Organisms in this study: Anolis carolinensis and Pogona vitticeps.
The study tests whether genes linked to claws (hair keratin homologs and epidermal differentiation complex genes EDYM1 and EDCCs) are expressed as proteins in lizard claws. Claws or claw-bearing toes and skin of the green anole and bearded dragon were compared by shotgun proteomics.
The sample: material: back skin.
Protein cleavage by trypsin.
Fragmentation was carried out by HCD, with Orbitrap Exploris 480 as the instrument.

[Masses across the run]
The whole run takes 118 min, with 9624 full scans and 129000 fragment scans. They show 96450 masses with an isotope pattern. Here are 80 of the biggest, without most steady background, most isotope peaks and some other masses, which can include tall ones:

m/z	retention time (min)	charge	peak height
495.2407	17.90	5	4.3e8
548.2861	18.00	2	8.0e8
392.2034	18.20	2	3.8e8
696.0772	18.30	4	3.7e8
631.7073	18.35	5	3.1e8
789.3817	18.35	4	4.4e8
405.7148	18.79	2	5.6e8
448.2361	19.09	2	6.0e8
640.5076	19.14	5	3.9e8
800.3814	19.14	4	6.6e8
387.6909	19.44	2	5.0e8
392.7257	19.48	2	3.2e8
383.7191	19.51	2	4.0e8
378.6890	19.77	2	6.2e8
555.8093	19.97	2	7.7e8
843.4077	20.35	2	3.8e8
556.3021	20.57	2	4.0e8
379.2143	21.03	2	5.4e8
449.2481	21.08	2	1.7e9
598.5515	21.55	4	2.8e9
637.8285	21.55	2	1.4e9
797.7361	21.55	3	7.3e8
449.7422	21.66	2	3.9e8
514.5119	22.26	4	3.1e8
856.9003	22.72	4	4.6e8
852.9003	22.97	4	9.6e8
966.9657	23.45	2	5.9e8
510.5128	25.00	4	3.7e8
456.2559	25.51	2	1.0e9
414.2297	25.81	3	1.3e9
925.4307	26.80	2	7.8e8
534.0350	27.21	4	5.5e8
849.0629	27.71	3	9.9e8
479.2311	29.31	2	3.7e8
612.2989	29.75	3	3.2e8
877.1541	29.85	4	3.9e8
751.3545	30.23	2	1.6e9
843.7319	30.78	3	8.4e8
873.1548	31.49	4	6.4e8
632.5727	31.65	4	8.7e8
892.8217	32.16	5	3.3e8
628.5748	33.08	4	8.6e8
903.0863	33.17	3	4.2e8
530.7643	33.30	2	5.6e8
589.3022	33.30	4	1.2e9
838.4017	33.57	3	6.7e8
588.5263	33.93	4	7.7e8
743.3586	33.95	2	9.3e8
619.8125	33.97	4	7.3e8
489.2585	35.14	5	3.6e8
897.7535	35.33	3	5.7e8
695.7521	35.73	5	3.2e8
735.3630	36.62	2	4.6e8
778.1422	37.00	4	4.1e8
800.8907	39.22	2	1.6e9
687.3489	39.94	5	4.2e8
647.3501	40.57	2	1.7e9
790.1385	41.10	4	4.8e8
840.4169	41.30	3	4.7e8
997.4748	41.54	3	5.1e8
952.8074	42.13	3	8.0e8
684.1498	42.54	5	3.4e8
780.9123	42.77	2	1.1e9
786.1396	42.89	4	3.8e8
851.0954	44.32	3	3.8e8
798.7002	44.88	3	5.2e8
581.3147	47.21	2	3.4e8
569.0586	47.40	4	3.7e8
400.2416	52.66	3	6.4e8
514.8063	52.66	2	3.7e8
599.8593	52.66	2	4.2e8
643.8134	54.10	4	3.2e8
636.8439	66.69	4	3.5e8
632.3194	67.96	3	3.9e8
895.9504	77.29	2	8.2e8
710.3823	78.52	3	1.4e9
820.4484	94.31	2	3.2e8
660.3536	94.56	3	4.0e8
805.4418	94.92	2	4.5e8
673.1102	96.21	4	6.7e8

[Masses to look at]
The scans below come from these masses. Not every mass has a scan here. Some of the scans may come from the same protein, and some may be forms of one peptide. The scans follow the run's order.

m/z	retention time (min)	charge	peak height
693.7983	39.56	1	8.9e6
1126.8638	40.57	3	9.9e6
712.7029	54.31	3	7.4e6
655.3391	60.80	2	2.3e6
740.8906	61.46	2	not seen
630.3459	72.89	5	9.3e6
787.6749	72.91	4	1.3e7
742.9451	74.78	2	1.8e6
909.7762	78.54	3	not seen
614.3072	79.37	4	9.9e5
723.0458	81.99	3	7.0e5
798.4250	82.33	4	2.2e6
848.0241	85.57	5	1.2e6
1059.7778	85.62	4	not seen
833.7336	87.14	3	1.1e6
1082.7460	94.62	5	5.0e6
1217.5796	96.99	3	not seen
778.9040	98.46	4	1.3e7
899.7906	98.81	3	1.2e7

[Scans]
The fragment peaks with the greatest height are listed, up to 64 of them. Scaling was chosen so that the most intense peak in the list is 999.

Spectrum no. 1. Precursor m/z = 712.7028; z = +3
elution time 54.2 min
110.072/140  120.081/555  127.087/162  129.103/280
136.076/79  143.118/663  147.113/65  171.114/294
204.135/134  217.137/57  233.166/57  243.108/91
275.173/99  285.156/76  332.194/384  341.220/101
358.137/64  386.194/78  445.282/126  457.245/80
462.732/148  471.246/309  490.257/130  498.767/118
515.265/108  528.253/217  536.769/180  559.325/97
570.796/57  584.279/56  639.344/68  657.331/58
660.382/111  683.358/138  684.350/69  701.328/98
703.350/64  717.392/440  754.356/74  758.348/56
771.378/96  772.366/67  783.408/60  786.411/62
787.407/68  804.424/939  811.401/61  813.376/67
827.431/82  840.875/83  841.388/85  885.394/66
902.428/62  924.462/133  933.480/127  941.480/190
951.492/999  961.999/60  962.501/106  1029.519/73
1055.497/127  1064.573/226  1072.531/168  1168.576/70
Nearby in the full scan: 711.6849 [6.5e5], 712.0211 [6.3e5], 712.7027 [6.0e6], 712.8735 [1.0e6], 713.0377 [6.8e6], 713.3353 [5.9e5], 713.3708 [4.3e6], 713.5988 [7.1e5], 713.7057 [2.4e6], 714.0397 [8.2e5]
Assigned peaks: 120.081 immonium F | 129.103 y1-18 | 143.118 a2 | 147.113 y1 | 171.114 b2 | 204.135 y2 | 243.108 internal-NQ | 275.173 y3 | 285.156 b3 | 332.194 y4 | 358.137 internal-NQD | 445.282 y5 | 462.732 b8-17(2+) | 471.246 b8(2+) | 528.253 b9-17(2+) | 536.769 b9(2+) | 559.325 y6 | 717.392 y8 | 786.411 y9-18 | 787.407 y9-17 | 804.424 y9 | 827.431 b7 | 924.462 b8-17 | 933.480 y10-18 | 941.480 b8 | 951.492 y10 | 1055.497 b9-17 | 1064.573 y11 | 1072.531 b9 | 1168.576 b10-17
Possible sequences:
* AVNQDKK[Carbamyl]NMLFSGTNIGAGK (moderate, 80%)
* AVNQDK[Carbamyl]KNMLFSGTNIGAGK (very low, 10%)

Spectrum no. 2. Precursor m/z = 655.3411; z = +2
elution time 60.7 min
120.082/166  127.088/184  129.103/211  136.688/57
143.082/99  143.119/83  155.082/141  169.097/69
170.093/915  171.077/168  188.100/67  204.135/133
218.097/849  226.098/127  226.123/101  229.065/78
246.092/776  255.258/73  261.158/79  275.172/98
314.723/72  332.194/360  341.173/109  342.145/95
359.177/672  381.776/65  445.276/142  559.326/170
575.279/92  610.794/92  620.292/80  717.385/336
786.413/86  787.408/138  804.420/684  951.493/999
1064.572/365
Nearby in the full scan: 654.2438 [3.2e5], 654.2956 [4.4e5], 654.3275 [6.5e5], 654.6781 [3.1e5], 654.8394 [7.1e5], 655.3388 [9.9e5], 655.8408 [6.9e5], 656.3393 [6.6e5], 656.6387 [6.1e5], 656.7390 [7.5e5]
Assigned peaks: 120.082 immonium F | 129.103 y1-18 | 204.135 y2 | 218.097 a2 | 229.065 b2-17 | 246.092 b2 | 261.158 internal-LF | 275.172 y3 | 332.194 y4 | 342.145 b3-17 | 359.177 b3 | 445.276 y5 | 559.326 y6 | 717.385 y8 | 786.413 y9-18 | 787.408 y9-17 | 804.420 y9 | 951.493 y10 | 1064.572 y11
Possible sequences:
* NMLFSGTNIGAGK (high, 90%)

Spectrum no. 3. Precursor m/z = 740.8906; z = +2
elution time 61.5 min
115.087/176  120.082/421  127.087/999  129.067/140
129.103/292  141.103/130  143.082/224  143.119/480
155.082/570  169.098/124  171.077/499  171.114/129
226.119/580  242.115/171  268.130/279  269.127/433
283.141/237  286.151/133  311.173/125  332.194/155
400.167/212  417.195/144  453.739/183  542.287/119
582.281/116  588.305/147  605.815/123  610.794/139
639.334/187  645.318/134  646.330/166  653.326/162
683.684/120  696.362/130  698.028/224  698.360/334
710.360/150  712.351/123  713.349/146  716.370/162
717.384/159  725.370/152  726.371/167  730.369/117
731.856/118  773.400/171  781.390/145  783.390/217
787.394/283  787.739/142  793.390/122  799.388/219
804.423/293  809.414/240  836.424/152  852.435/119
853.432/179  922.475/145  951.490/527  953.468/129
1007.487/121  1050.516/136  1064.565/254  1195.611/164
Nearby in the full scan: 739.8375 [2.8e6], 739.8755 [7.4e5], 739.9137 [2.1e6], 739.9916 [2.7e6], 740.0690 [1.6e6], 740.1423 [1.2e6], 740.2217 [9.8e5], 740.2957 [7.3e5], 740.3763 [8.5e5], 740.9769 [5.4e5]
Assigned peaks: 120.082 immonium F | 129.103 y1-18 | 269.127 b2-17 | 286.151 b2 | 332.194 y4 | 400.167 b3-17 | 417.195 b3 | 542.287 y6-17 | 646.330 y13-18(2+) | 717.384 y8 | 787.394 y9-17 | 804.423 y9 | 951.490 y10 | 1064.565 y11 | 1195.611 y12
Possible sequences:
* K[Carbamyl]NMLFSGTNIGAGK (low, 40%)
* something unlisted (low, 60%)

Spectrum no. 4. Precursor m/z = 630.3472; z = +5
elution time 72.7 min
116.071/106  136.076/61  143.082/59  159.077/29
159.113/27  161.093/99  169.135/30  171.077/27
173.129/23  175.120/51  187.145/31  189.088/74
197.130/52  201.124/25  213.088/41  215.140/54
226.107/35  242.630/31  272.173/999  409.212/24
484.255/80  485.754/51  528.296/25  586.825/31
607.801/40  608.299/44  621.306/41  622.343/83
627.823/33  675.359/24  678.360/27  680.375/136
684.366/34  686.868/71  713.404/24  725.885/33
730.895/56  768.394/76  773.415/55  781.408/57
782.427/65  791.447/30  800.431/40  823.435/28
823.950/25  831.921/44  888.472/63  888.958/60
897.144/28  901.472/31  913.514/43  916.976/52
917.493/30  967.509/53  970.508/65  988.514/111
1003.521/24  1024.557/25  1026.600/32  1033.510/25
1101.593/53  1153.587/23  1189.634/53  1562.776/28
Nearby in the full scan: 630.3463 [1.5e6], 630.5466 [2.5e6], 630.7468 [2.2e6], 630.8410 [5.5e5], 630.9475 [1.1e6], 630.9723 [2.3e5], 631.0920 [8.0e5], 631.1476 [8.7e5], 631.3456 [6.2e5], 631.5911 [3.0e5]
Assigned peaks: 159.077 internal-TG | 161.093 a2 | 169.135 internal-PV-28 | 171.077 b2-18 | 173.129 internal-SI-28 | 175.120 y1 | 187.145 internal-TL-28 | 189.088 b2 | 197.130 internal-PV | 201.124 internal-SI | 213.088 internal-DP | 215.140 internal-TL | 242.630 y4(2+) | 272.173 y2 | 409.212 internal-DPVP | 484.255 y4 | 485.754 b9-18(2+) | 678.360 b13-17(2+) | 680.375 y6 | 686.868 b13(2+) | 730.895 y13(2+) | 773.415 b7 | 823.435 b23(3+) | 823.950 y15(2+) | 888.472 y16(2+) | 901.472 b8 | 916.976 y17(2+) | 967.509 y18(2+) | 970.508 b9-18 | 988.514 b9 | 1033.510 y9 | 1101.593 b10
Possible sequences:
* STTLRVDQSILTGESVSVIKHTDPVPDPR (high, 90%)

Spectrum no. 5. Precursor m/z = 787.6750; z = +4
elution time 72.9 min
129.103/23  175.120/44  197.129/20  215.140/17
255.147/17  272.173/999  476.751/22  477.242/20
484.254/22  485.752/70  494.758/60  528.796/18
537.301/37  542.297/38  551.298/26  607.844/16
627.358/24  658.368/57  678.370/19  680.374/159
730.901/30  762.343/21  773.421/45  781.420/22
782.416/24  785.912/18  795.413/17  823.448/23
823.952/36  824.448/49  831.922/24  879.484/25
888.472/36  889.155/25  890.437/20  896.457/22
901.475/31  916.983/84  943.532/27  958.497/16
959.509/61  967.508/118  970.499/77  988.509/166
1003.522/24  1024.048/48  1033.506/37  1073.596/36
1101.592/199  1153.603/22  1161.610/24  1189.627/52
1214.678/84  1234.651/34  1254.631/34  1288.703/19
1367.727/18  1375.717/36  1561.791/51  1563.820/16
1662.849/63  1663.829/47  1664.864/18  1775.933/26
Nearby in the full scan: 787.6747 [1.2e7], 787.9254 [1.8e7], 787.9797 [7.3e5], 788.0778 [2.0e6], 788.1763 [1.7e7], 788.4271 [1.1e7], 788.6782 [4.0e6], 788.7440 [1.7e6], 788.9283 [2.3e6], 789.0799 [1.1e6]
Same neutral mass as scan 4, at another charge and at about the same time. Shared peaks include scan 4's y4, y6, y9, y13(2+), y15(2+), y16(2+), y17(2+) and y18(2+).
Assigned peaks: 175.120 y1 | 197.129 internal-PV | 215.140 internal-TL | 255.147 y2-17 | 272.173 y2 | 484.254 y4 | 485.752 b9-18(2+) | 494.758 b9(2+) | 542.297 b5-17 | 551.298 b10(2+) | 607.844 b11(2+) | 658.368 b12(2+) | 678.370 b13-17(2+) | 680.374 y6 | 730.901 y13(2+) | 773.421 b7 | 785.912 b15-18(2+) | 795.413 y7 | 823.448 b23(3+) | 823.952 y15(2+) | 824.448 y15(2+) M+1 | 888.472 y16(2+) | 896.457 y8 | 901.475 b8 | 916.983 y17(2+) | 958.497 y18-18(2+) | 959.509 b27(3+) | 967.508 y18(2+) | 970.499 b9-18 | 988.509 b9 | 1024.048 y19(2+) | 1033.506 y9 | 1073.596 a10 | 1101.592 b10 | 1161.610 y10 | 1214.678 b11 | 1234.651 b23(2+) | 1775.933 y16
Possible sequences:
* STTLRVDQSILTGESVSVIKHTDPVPDPR (very high, 99%)

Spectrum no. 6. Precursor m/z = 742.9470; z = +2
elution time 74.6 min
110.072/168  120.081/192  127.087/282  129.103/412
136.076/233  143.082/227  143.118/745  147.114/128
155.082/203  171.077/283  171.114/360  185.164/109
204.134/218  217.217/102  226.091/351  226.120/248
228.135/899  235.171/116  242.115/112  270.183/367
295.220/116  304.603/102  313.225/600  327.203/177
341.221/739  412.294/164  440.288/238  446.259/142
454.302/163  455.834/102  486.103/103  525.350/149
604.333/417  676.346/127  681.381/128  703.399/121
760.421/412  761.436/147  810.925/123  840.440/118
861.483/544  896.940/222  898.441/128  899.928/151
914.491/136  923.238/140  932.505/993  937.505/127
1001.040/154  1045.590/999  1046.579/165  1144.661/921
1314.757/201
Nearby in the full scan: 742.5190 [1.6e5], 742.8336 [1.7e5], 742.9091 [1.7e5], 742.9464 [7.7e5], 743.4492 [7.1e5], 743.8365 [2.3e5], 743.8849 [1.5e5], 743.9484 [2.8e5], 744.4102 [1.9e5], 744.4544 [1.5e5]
Assigned peaks: 129.103 y1-18 | 143.118 a2 | 147.114 y1 | 171.114 b2 | 204.134 y2 | 228.135 b3 | 270.183 internal-VGI | 313.225 a4 | 341.221 b4 | 412.294 a5 | 440.288 b5 | 446.259 y4 | 604.333 y6 | 703.399 y7 | 760.421 y8 | 861.483 y9 | 914.491 y10-18 | 932.505 y10 | 1045.590 y11 | 1144.661 y12 | 1314.757 y14
Possible sequences:
* AVGIVIATGVGTEIGK (high, 90%)

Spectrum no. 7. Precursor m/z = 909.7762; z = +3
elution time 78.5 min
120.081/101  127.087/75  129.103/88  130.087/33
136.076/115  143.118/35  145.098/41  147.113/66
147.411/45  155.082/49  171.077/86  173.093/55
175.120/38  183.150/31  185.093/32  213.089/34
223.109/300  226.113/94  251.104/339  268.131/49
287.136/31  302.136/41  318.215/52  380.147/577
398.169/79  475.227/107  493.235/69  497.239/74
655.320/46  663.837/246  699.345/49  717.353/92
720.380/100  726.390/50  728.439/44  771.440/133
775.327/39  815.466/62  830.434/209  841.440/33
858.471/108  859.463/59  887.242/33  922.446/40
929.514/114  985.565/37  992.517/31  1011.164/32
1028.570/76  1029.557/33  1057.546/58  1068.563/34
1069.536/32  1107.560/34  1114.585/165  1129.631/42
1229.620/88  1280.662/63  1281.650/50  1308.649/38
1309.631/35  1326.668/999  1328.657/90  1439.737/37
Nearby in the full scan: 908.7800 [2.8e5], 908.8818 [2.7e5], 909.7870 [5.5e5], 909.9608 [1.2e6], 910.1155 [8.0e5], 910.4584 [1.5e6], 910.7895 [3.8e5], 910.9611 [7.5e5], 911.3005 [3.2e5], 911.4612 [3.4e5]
Assigned peaks: 120.081 immonium F | 129.103 y1-18 | 130.087 y1-17 | 136.076 immonium Y | 145.098 a2 | 147.113 y1 | 155.082 b2-18 | 173.093 b2 | 302.136 b3 | 318.215 y2 | 771.440 y6 | 775.327 b7 | 841.440 y7-17 | 858.471 y7 | 1028.570 y9 | 1129.631 y10
Possible sequences:
* TAEEC[Carbamidomethyl]LAYFGVNENTGLSPEQVK[Carbamyl]K (very low, 35%)
* something unlisted (moderate, 65%)

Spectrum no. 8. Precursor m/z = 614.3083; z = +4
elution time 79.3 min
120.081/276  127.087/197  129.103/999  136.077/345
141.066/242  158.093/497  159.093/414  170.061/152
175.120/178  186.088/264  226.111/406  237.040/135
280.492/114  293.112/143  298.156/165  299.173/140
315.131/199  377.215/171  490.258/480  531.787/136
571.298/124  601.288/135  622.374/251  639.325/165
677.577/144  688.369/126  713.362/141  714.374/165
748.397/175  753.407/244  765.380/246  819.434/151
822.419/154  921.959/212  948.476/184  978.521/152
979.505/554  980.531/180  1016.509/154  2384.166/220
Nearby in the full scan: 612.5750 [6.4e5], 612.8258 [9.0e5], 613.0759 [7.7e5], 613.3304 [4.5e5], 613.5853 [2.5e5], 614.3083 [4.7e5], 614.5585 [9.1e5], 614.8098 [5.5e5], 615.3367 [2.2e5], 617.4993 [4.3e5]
Assigned peaks: 136.077 immonium Y | 158.093 a2 | 175.120 y1 | 186.088 b2 | 299.173 internal-NAI | 315.131 b3 | 377.215 y6(2+) | 490.258 y8(2+) | 622.374 y5 | 753.407 y6 | 979.505 y8
Possible sequences:
* NAENAIEALKEYEPEMGKVYR (high, 90%)

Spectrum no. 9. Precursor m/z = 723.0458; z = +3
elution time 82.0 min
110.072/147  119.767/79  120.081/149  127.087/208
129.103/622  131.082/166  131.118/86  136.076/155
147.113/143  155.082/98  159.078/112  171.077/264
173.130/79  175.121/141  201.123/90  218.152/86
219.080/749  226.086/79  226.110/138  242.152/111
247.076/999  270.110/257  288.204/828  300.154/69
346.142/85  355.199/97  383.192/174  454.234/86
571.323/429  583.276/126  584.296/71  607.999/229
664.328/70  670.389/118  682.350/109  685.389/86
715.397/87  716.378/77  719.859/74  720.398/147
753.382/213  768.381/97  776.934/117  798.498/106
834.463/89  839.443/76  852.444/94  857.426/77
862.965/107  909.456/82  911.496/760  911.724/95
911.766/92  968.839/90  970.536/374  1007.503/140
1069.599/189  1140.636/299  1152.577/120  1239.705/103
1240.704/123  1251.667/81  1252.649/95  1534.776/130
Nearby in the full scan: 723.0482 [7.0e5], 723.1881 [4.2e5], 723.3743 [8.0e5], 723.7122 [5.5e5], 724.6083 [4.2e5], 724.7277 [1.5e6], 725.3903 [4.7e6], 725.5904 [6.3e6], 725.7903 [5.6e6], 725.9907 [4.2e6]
Assigned peaks: 127.087 internal-PG-28 | 155.082 internal-PG | 175.121 y1 | 219.080 a2 | 247.076 b2 | 270.110 internal-PGD | 288.204 y2 | 300.154 internal-DIA | 346.142 b3 | 383.192 internal-PGDI | 454.234 internal-PGDIA | 571.323 y5 | 583.276 internal-PGDIAE | 607.999 y18(3+) | 670.389 y6 | 720.398 y14(2+) | 776.934 y15(2+) | 798.498 y7 | 834.463 y16(2+) | 862.965 y17(2+) | 911.496 y18(2+) | 970.536 y9 | 1069.599 y10 | 1140.636 y11 | 1239.705 y12 | 1240.704 y12 M+1
Possible sequences:
* DMVPGDIAEVAVGDKVPADIR (very high, 99%)

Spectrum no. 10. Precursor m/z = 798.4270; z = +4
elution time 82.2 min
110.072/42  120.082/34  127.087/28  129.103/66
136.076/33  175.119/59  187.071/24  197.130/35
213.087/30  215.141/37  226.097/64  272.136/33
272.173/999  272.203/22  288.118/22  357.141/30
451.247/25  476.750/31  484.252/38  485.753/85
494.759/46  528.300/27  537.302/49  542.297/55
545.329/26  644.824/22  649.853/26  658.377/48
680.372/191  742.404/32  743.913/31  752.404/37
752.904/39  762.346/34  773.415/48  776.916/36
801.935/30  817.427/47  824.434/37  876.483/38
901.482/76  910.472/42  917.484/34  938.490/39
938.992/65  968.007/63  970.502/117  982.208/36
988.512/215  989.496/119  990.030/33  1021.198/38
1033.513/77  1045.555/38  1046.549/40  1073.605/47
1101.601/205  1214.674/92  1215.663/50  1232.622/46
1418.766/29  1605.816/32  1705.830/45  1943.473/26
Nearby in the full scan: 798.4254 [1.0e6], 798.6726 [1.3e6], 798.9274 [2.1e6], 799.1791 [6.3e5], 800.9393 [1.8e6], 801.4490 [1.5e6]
Relative to scan 4, this peptide measures about 42.98 Da heavier. The peaks in common include that scan's b8, b9, b10, y1, y2, y4, y6 and y9.
Assigned peaks: 110.072 immonium H | 175.119 y1 | 187.071 internal-GE | 197.130 internal-PV | 213.087 internal-DP | 215.141 internal-TL | 272.173 y2 | 288.118 internal-TGE | 451.247 b8(2+) | 484.252 y4 | 485.753 b9-18(2+) | 494.759 b9(2+) | 542.297 b5-17 | 649.853 b12-17(2+) | 658.377 b12(2+) | 680.372 y6 | 742.404 b14-18(2+) | 752.404 y13(2+) | 752.904 y13(2+) M+1 | 773.415 b7 | 801.935 y14(2+) | 901.482 b8 | 938.490 y17(2+) | 938.992 y17(2+) M+1 | 970.502 b9-18 | 988.512 b9 | 1033.513 y9 | 1045.555 y19(2+) | 1073.605 a10 | 1101.601 b10 | 1214.674 b11
Possible sequences:
* STTLRVDQSILTGESVSVIK[Carbamyl]HTDPVPDPR (high, 85%)
* something unlisted (very low, 15%)

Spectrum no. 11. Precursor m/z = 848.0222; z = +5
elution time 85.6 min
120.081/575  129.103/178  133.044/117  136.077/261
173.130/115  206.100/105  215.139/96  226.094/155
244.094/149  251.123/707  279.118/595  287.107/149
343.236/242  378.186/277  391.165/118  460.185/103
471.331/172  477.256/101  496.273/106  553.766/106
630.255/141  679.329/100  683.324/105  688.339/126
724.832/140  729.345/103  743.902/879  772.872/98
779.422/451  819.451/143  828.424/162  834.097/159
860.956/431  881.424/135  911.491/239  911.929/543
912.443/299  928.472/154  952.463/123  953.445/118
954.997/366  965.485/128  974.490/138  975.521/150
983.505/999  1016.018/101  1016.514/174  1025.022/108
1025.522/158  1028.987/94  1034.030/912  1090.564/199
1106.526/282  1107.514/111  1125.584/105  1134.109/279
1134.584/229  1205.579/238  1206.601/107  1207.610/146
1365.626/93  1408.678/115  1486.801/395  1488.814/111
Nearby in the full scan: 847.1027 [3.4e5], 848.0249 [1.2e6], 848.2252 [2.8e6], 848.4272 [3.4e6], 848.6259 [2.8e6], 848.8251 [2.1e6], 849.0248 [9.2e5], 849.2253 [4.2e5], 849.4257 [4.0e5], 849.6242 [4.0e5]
Assigned peaks: 120.081 immonium F | 129.103 y1-18 | 133.044 immonium C(cam) | 136.077 immonium Y | 215.139 internal-TL | 244.094 internal-NE | 251.123 a2 | 279.118 b2 | 343.236 y3 | 378.186 b3 | 391.165 internal-NEF | 471.331 y4 | 477.256 b4 | 496.273 y13(3+) | 553.766 b10(2+) | 683.324 b12(2+) | 724.832 b13-18(2+) | 743.902 y13(2+) | 779.422 y14(2+) | 819.451 b7 | 860.956 y15(2+) | 911.491 y16(2+) | 911.929 b16(2+) | 954.997 y17(2+) | 974.490 y18-18(2+) | 983.505 y18(2+) | 1025.022 y19-18(2+) | 1025.522 y19-17(2+) | 1028.987 b18(2+) | 1034.030 y19(2+) | 1090.564 y20(2+) | 1106.526 b10 | 1125.584 y21-17(2+) | 1205.579 b11 | 1207.610 y22(2+) | 1365.626 b12 | 1486.801 y13
Possible sequences:
* MFVVDKVDGDVC[Carbamidomethyl]TLNEFSITGSTYAPEGEVFKNDKPVK (high, 90%)

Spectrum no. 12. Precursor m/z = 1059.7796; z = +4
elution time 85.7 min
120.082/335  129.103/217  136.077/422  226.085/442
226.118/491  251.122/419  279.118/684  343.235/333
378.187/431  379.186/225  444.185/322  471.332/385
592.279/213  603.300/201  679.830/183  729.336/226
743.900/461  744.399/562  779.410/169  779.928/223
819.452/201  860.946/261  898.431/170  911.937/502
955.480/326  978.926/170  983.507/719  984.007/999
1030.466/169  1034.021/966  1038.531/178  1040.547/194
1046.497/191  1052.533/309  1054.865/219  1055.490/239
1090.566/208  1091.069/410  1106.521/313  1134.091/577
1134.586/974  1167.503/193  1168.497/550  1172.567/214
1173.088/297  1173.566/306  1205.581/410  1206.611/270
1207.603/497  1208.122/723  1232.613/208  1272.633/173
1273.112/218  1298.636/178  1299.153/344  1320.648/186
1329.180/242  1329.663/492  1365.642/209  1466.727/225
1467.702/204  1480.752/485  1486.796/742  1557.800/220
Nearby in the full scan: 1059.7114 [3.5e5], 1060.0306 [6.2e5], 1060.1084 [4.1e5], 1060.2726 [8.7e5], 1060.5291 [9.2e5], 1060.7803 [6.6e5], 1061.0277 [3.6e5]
The same neutral mass as scan 11, in a different charge state and at about the same time. Shared peaks include that scan's y13, y13(2+), y14(2+), y15(2+), y18(2+), y19(2+), y20(2+) and y22(2+).
Assigned peaks: 120.082 immonium F | 129.103 y1-18 | 136.077 immonium Y | 251.122 a2 | 279.118 b2 | 343.235 y3 | 378.187 b3 | 471.332 y4 | 592.279 b5 | 603.300 b11(2+) | 743.900 y13(2+) | 744.399 y13(2+) M+1 | 779.410 y14(2+) | 819.452 b7 | 860.946 y15(2+) | 911.937 b16(2+) | 983.507 y18(2+) | 984.007 y18(2+) M+1 | 1034.021 y19(2+) | 1090.566 y20(2+) | 1091.069 y20(2+) M+1 | 1106.521 b10 | 1134.091 y21(2+) | 1134.586 y21(2+) M+1 | 1205.581 b11 | 1207.603 y22(2+) | 1298.636 b35(3+) | 1320.648 y24-17(2+) | 1329.180 y24(2+) | 1365.642 b12 | 1486.796 y13 | 1557.800 y14
Possible sequences:
* MFVVDKVDGDVC[Carbamidomethyl]TLNEFSITGSTYAPEGEVFKNDKPVK (high, 90%)

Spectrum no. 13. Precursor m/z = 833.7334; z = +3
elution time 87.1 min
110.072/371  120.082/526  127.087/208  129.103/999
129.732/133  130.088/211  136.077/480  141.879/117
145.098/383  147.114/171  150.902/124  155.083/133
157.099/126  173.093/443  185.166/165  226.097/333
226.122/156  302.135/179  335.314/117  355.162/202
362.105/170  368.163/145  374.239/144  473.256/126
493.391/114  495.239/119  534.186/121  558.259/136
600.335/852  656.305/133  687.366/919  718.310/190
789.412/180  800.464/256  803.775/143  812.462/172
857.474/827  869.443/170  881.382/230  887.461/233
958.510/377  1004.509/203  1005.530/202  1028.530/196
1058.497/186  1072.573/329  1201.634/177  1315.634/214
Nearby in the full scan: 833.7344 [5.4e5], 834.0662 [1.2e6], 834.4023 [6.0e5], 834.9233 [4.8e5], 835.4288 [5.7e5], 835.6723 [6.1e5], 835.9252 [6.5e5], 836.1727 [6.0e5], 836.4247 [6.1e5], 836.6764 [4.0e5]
Assigned peaks: 120.082 immonium F | 129.103 y1-18 | 130.088 y1-17 | 136.077 immonium Y | 145.098 a2 | 147.114 y1 | 155.083 b2-18 | 157.099 internal-GV | 173.093 b2 | 302.135 b3 | 355.162 internal-PEQ | 368.163 internal-YFG | 374.239 y3 | 534.186 b5 | 600.335 y5 | 687.366 y6 | 718.310 b7 | 800.464 y7 | 857.474 y8 | 881.382 b8 | 958.510 y9 | 1072.573 y10 | 1315.634 y12
Possible sequences:
* TAEECLAYFGVNENTGLSPEQVK (very high, 99%)

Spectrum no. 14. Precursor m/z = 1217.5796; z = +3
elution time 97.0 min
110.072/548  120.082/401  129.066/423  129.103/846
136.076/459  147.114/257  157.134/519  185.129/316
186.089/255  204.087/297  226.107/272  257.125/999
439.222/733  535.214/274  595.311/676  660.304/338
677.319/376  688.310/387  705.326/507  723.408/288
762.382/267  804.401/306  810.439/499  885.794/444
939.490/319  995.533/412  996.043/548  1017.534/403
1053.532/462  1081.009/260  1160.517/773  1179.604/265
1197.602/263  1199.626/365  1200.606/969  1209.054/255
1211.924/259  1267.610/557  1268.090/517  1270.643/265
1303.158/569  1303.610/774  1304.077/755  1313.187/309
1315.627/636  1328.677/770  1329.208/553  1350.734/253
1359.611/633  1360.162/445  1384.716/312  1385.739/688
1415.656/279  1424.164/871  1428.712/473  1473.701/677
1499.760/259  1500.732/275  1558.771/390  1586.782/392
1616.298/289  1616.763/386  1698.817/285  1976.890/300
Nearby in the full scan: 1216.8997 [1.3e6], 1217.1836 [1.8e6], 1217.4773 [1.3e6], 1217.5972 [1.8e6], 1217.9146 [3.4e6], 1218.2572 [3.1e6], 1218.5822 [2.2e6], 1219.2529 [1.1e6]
Assigned peaks: 120.082 immonium F | 129.066 b2 | 129.103 y1-18 | 136.076 immonium Y | 147.114 y1 | 157.134 internal-LA-28 | 185.129 internal-LA | 186.089 internal-GQ | 257.125 b3 | 439.222 y3 | 535.214 b5 | 595.311 y5 | 688.310 b7-17 | 705.326 b7 | 723.408 y6 | 804.401 b8 | 810.439 y7 | 939.490 y8 | 1053.532 y9 | 1160.517 y20(2+) | 1200.606 y10 | 1267.610 y22(2+) | 1315.627 y11 | 1415.656 y25-17(2+) | 1424.164 y25(2+) | 1428.712 y12 | 1473.701 y26(2+) | 1499.760 y13 | 1558.771 y28(2+) | 1586.782 y14 | 1616.298 y29(2+)
Possible sequences:
* AGQYDGLVELATIC[Carbamidomethyl]ALC[Carbamidomethyl]NDSALDFNESKGVYEK (very high, 99%)

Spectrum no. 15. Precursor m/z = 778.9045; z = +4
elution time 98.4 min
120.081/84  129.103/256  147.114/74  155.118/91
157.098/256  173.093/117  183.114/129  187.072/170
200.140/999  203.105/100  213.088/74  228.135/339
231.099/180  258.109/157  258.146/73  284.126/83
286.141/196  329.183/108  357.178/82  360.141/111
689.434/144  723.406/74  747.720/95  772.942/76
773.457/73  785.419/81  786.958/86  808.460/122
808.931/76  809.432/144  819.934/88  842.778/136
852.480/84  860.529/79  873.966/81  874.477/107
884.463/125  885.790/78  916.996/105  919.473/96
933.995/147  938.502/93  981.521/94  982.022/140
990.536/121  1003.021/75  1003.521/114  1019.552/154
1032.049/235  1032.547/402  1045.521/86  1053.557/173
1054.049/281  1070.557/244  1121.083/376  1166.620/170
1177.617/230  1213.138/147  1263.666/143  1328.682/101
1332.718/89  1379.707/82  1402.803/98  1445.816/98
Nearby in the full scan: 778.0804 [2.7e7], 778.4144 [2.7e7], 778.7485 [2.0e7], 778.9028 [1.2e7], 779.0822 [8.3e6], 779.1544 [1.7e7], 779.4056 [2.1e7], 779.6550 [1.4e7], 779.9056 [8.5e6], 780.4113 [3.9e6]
Assigned peaks: 120.081 immonium F | 129.103 a2 | 147.114 y1 | 157.098 b2 | 173.093 internal-AT | 187.072 internal-GE | 203.105 internal-TE-28 | 213.088 internal-TE-18 | 231.099 internal-TE | 258.109 internal-GEA | 258.146 a3 | 286.141 b3 | 329.183 a4 | 357.178 b4 | 689.434 y6 | 747.720 y19(3+) | 785.419 y20(3+) | 819.934 y14(2+) | 842.778 y22(3+) | 884.463 y15(2+) | 885.790 y23(3+) | 919.473 y24(3+) | 933.995 y16(2+) | 982.022 y17-17(2+) | 990.536 y17(2+) | 1019.552 y9 | 1070.557 y18(2+) | 1121.083 y19(2+) | 1166.620 y10 | 1177.617 y20(2+) | 1213.138 y21(2+) | 1263.666 y22(2+)
Possible sequences:
* VGEATETALTC[Carbamidomethyl]LVEKMNVFNTDVRSLSK (very high, 99%)

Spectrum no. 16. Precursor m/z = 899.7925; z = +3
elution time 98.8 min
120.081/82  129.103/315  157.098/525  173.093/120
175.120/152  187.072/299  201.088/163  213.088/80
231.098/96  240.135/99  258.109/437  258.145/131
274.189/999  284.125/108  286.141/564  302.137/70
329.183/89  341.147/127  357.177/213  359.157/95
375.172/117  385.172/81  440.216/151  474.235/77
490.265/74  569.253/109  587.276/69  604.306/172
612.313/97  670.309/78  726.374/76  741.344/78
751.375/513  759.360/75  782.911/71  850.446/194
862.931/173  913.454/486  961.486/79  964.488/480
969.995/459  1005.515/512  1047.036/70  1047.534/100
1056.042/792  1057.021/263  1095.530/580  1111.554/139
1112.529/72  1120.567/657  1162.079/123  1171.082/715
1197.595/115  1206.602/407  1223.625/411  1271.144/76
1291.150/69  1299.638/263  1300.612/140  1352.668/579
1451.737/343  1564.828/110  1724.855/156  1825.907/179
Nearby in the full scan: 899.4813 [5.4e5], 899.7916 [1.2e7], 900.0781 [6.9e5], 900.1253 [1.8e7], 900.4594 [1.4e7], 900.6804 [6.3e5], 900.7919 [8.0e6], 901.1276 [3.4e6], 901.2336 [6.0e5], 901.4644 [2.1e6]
Relative to scan 15, the neutral mass is about 415.23 Da lighter. Recurring here: that scan's b2, b3 and b4. Moved by the same mass, divided by the ion's charge: that scan's y9 to 604.306 (y5 here), y10 to 751.375 (y6 here), y14(2+) to 612.313 (y10(2+) here), y16(2+) to 726.374 (y12(2+) here), y17(2+) to 782.911 (y13(2+) here).
Assigned peaks: 120.081 immonium F | 129.103 a2 | 157.098 b2 | 173.093 internal-AT | 175.120 y1 | 187.072 internal-GE | 201.088 internal-EA | 213.088 internal-TE-18 | 231.098 internal-TE | 258.109 internal-GEA | 258.145 a3 | 274.189 y2 | 284.125 internal-EAT-18 | 286.141 b3 | 302.137 internal-EAT | 329.183 a4 | 357.177 b4 | 359.157 internal-GEAT | 375.172 internal-LTC[Carbamidomethyl] | 440.216 b5-18 | 474.235 y8-17(2+) | 490.265 y4 | 569.253 b6-18 | 587.276 b6 | 604.306 y5 | 612.313 y10(2+) | 670.309 b7-18 | 726.374 y12(2+) | 741.344 b8-18 | 751.375 y6 | 759.360 b8 | 782.911 y13(2+) | 850.446 y7 | 862.931 y14(2+) | 913.454 y15(2+) | 961.486 y16-17(2+) | 964.488 y8 | 969.995 y16(2+) | 1005.515 y17(2+) | 1047.036 y18-18(2+) | 1047.534 y18-18(2+) M+1 | 1056.042 y18(2+) | 1095.530 y9 | 1111.554 y19-18(2+) | 1120.567 y19(2+) | 1162.079 y20-18(2+) | 1171.082 y20(2+) | 1197.595 y21-18(2+) | 1206.602 y21(2+) | 1223.625 y10 | 1299.638 y23(2+) | 1352.668 y11 | 1451.737 y12 | 1564.828 y13 | 1724.855 y14 | 1825.907 y15
Possible sequences:
* VGEATETALTC[Carbamidomethyl]LVEKMNVFNTDVR (high, 90%)

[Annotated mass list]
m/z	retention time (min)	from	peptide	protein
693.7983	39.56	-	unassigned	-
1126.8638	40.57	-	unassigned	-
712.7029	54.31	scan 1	AVNQDKK[Carbamyl]NMLFSGTNIGAGK (site uncertain)	ATP2A1
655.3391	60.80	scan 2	NMLFSGTNIGAGK	ATP2A1
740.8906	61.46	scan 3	K[Carbamyl]NMLFSGTNIGAGK (only a guess)	ATP2A1, if the peptide is right
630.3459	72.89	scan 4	STTLRVDQSILTGESVSVIKHTDPVPDPR	ATP2A1
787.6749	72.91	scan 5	STTLRVDQSILTGESVSVIKHTDPVPDPR	ATP2A1
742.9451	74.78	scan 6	AVGIVIATGVGTEIGK	ATP2A1
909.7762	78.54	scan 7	TAEEC[Carbamidomethyl]LAYFGVNENTGLSPEQVK[Carbamyl]K (only a guess)	ATP2A1, if the peptide is right
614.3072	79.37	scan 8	NAENAIEALKEYEPEMGKVYR	ATP2A1
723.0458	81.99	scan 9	DMVPGDIAEVAVGDKVPADIR	ATP2A1
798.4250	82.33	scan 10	STTLRVDQSILTGESVSVIK[Carbamyl]HTDPVPDPR	ATP2A1
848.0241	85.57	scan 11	MFVVDKVDGDVC[Carbamidomethyl]TLNEFSITGSTYAPEGEVFKNDKPVK	ATP2A1
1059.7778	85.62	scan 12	MFVVDKVDGDVC[Carbamidomethyl]TLNEFSITGSTYAPEGEVFKNDKPVK	ATP2A1
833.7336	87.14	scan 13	TAEECLAYFGVNENTGLSPEQVK	ATP2A1
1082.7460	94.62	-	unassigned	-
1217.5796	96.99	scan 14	AGQYDGLVELATIC[Carbamidomethyl]ALC[Carbamidomethyl]NDSALDFNESKGVYEK	ATP2A1
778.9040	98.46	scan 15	VGEATETALTC[Carbamidomethyl]LVEKMNVFNTDVRSLSK	ATP2A1
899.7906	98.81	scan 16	VGEATETALTC[Carbamidomethyl]LVEKMNVFNTDVR	ATP2A1

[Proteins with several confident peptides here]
- Scans 1, 2, 4, 5, 6, 8, 9, 10, 11, 12, 13, 14, 15 and 16: 11 peptides of Calcium-transporting ATPase (ATP2A1, A0ABM5GSL3). These scans cover residues 8-30, 111-131, 144-164, 170-234 and 366-464 of its 1002 residues. Scans 3 and 7 may belong here too.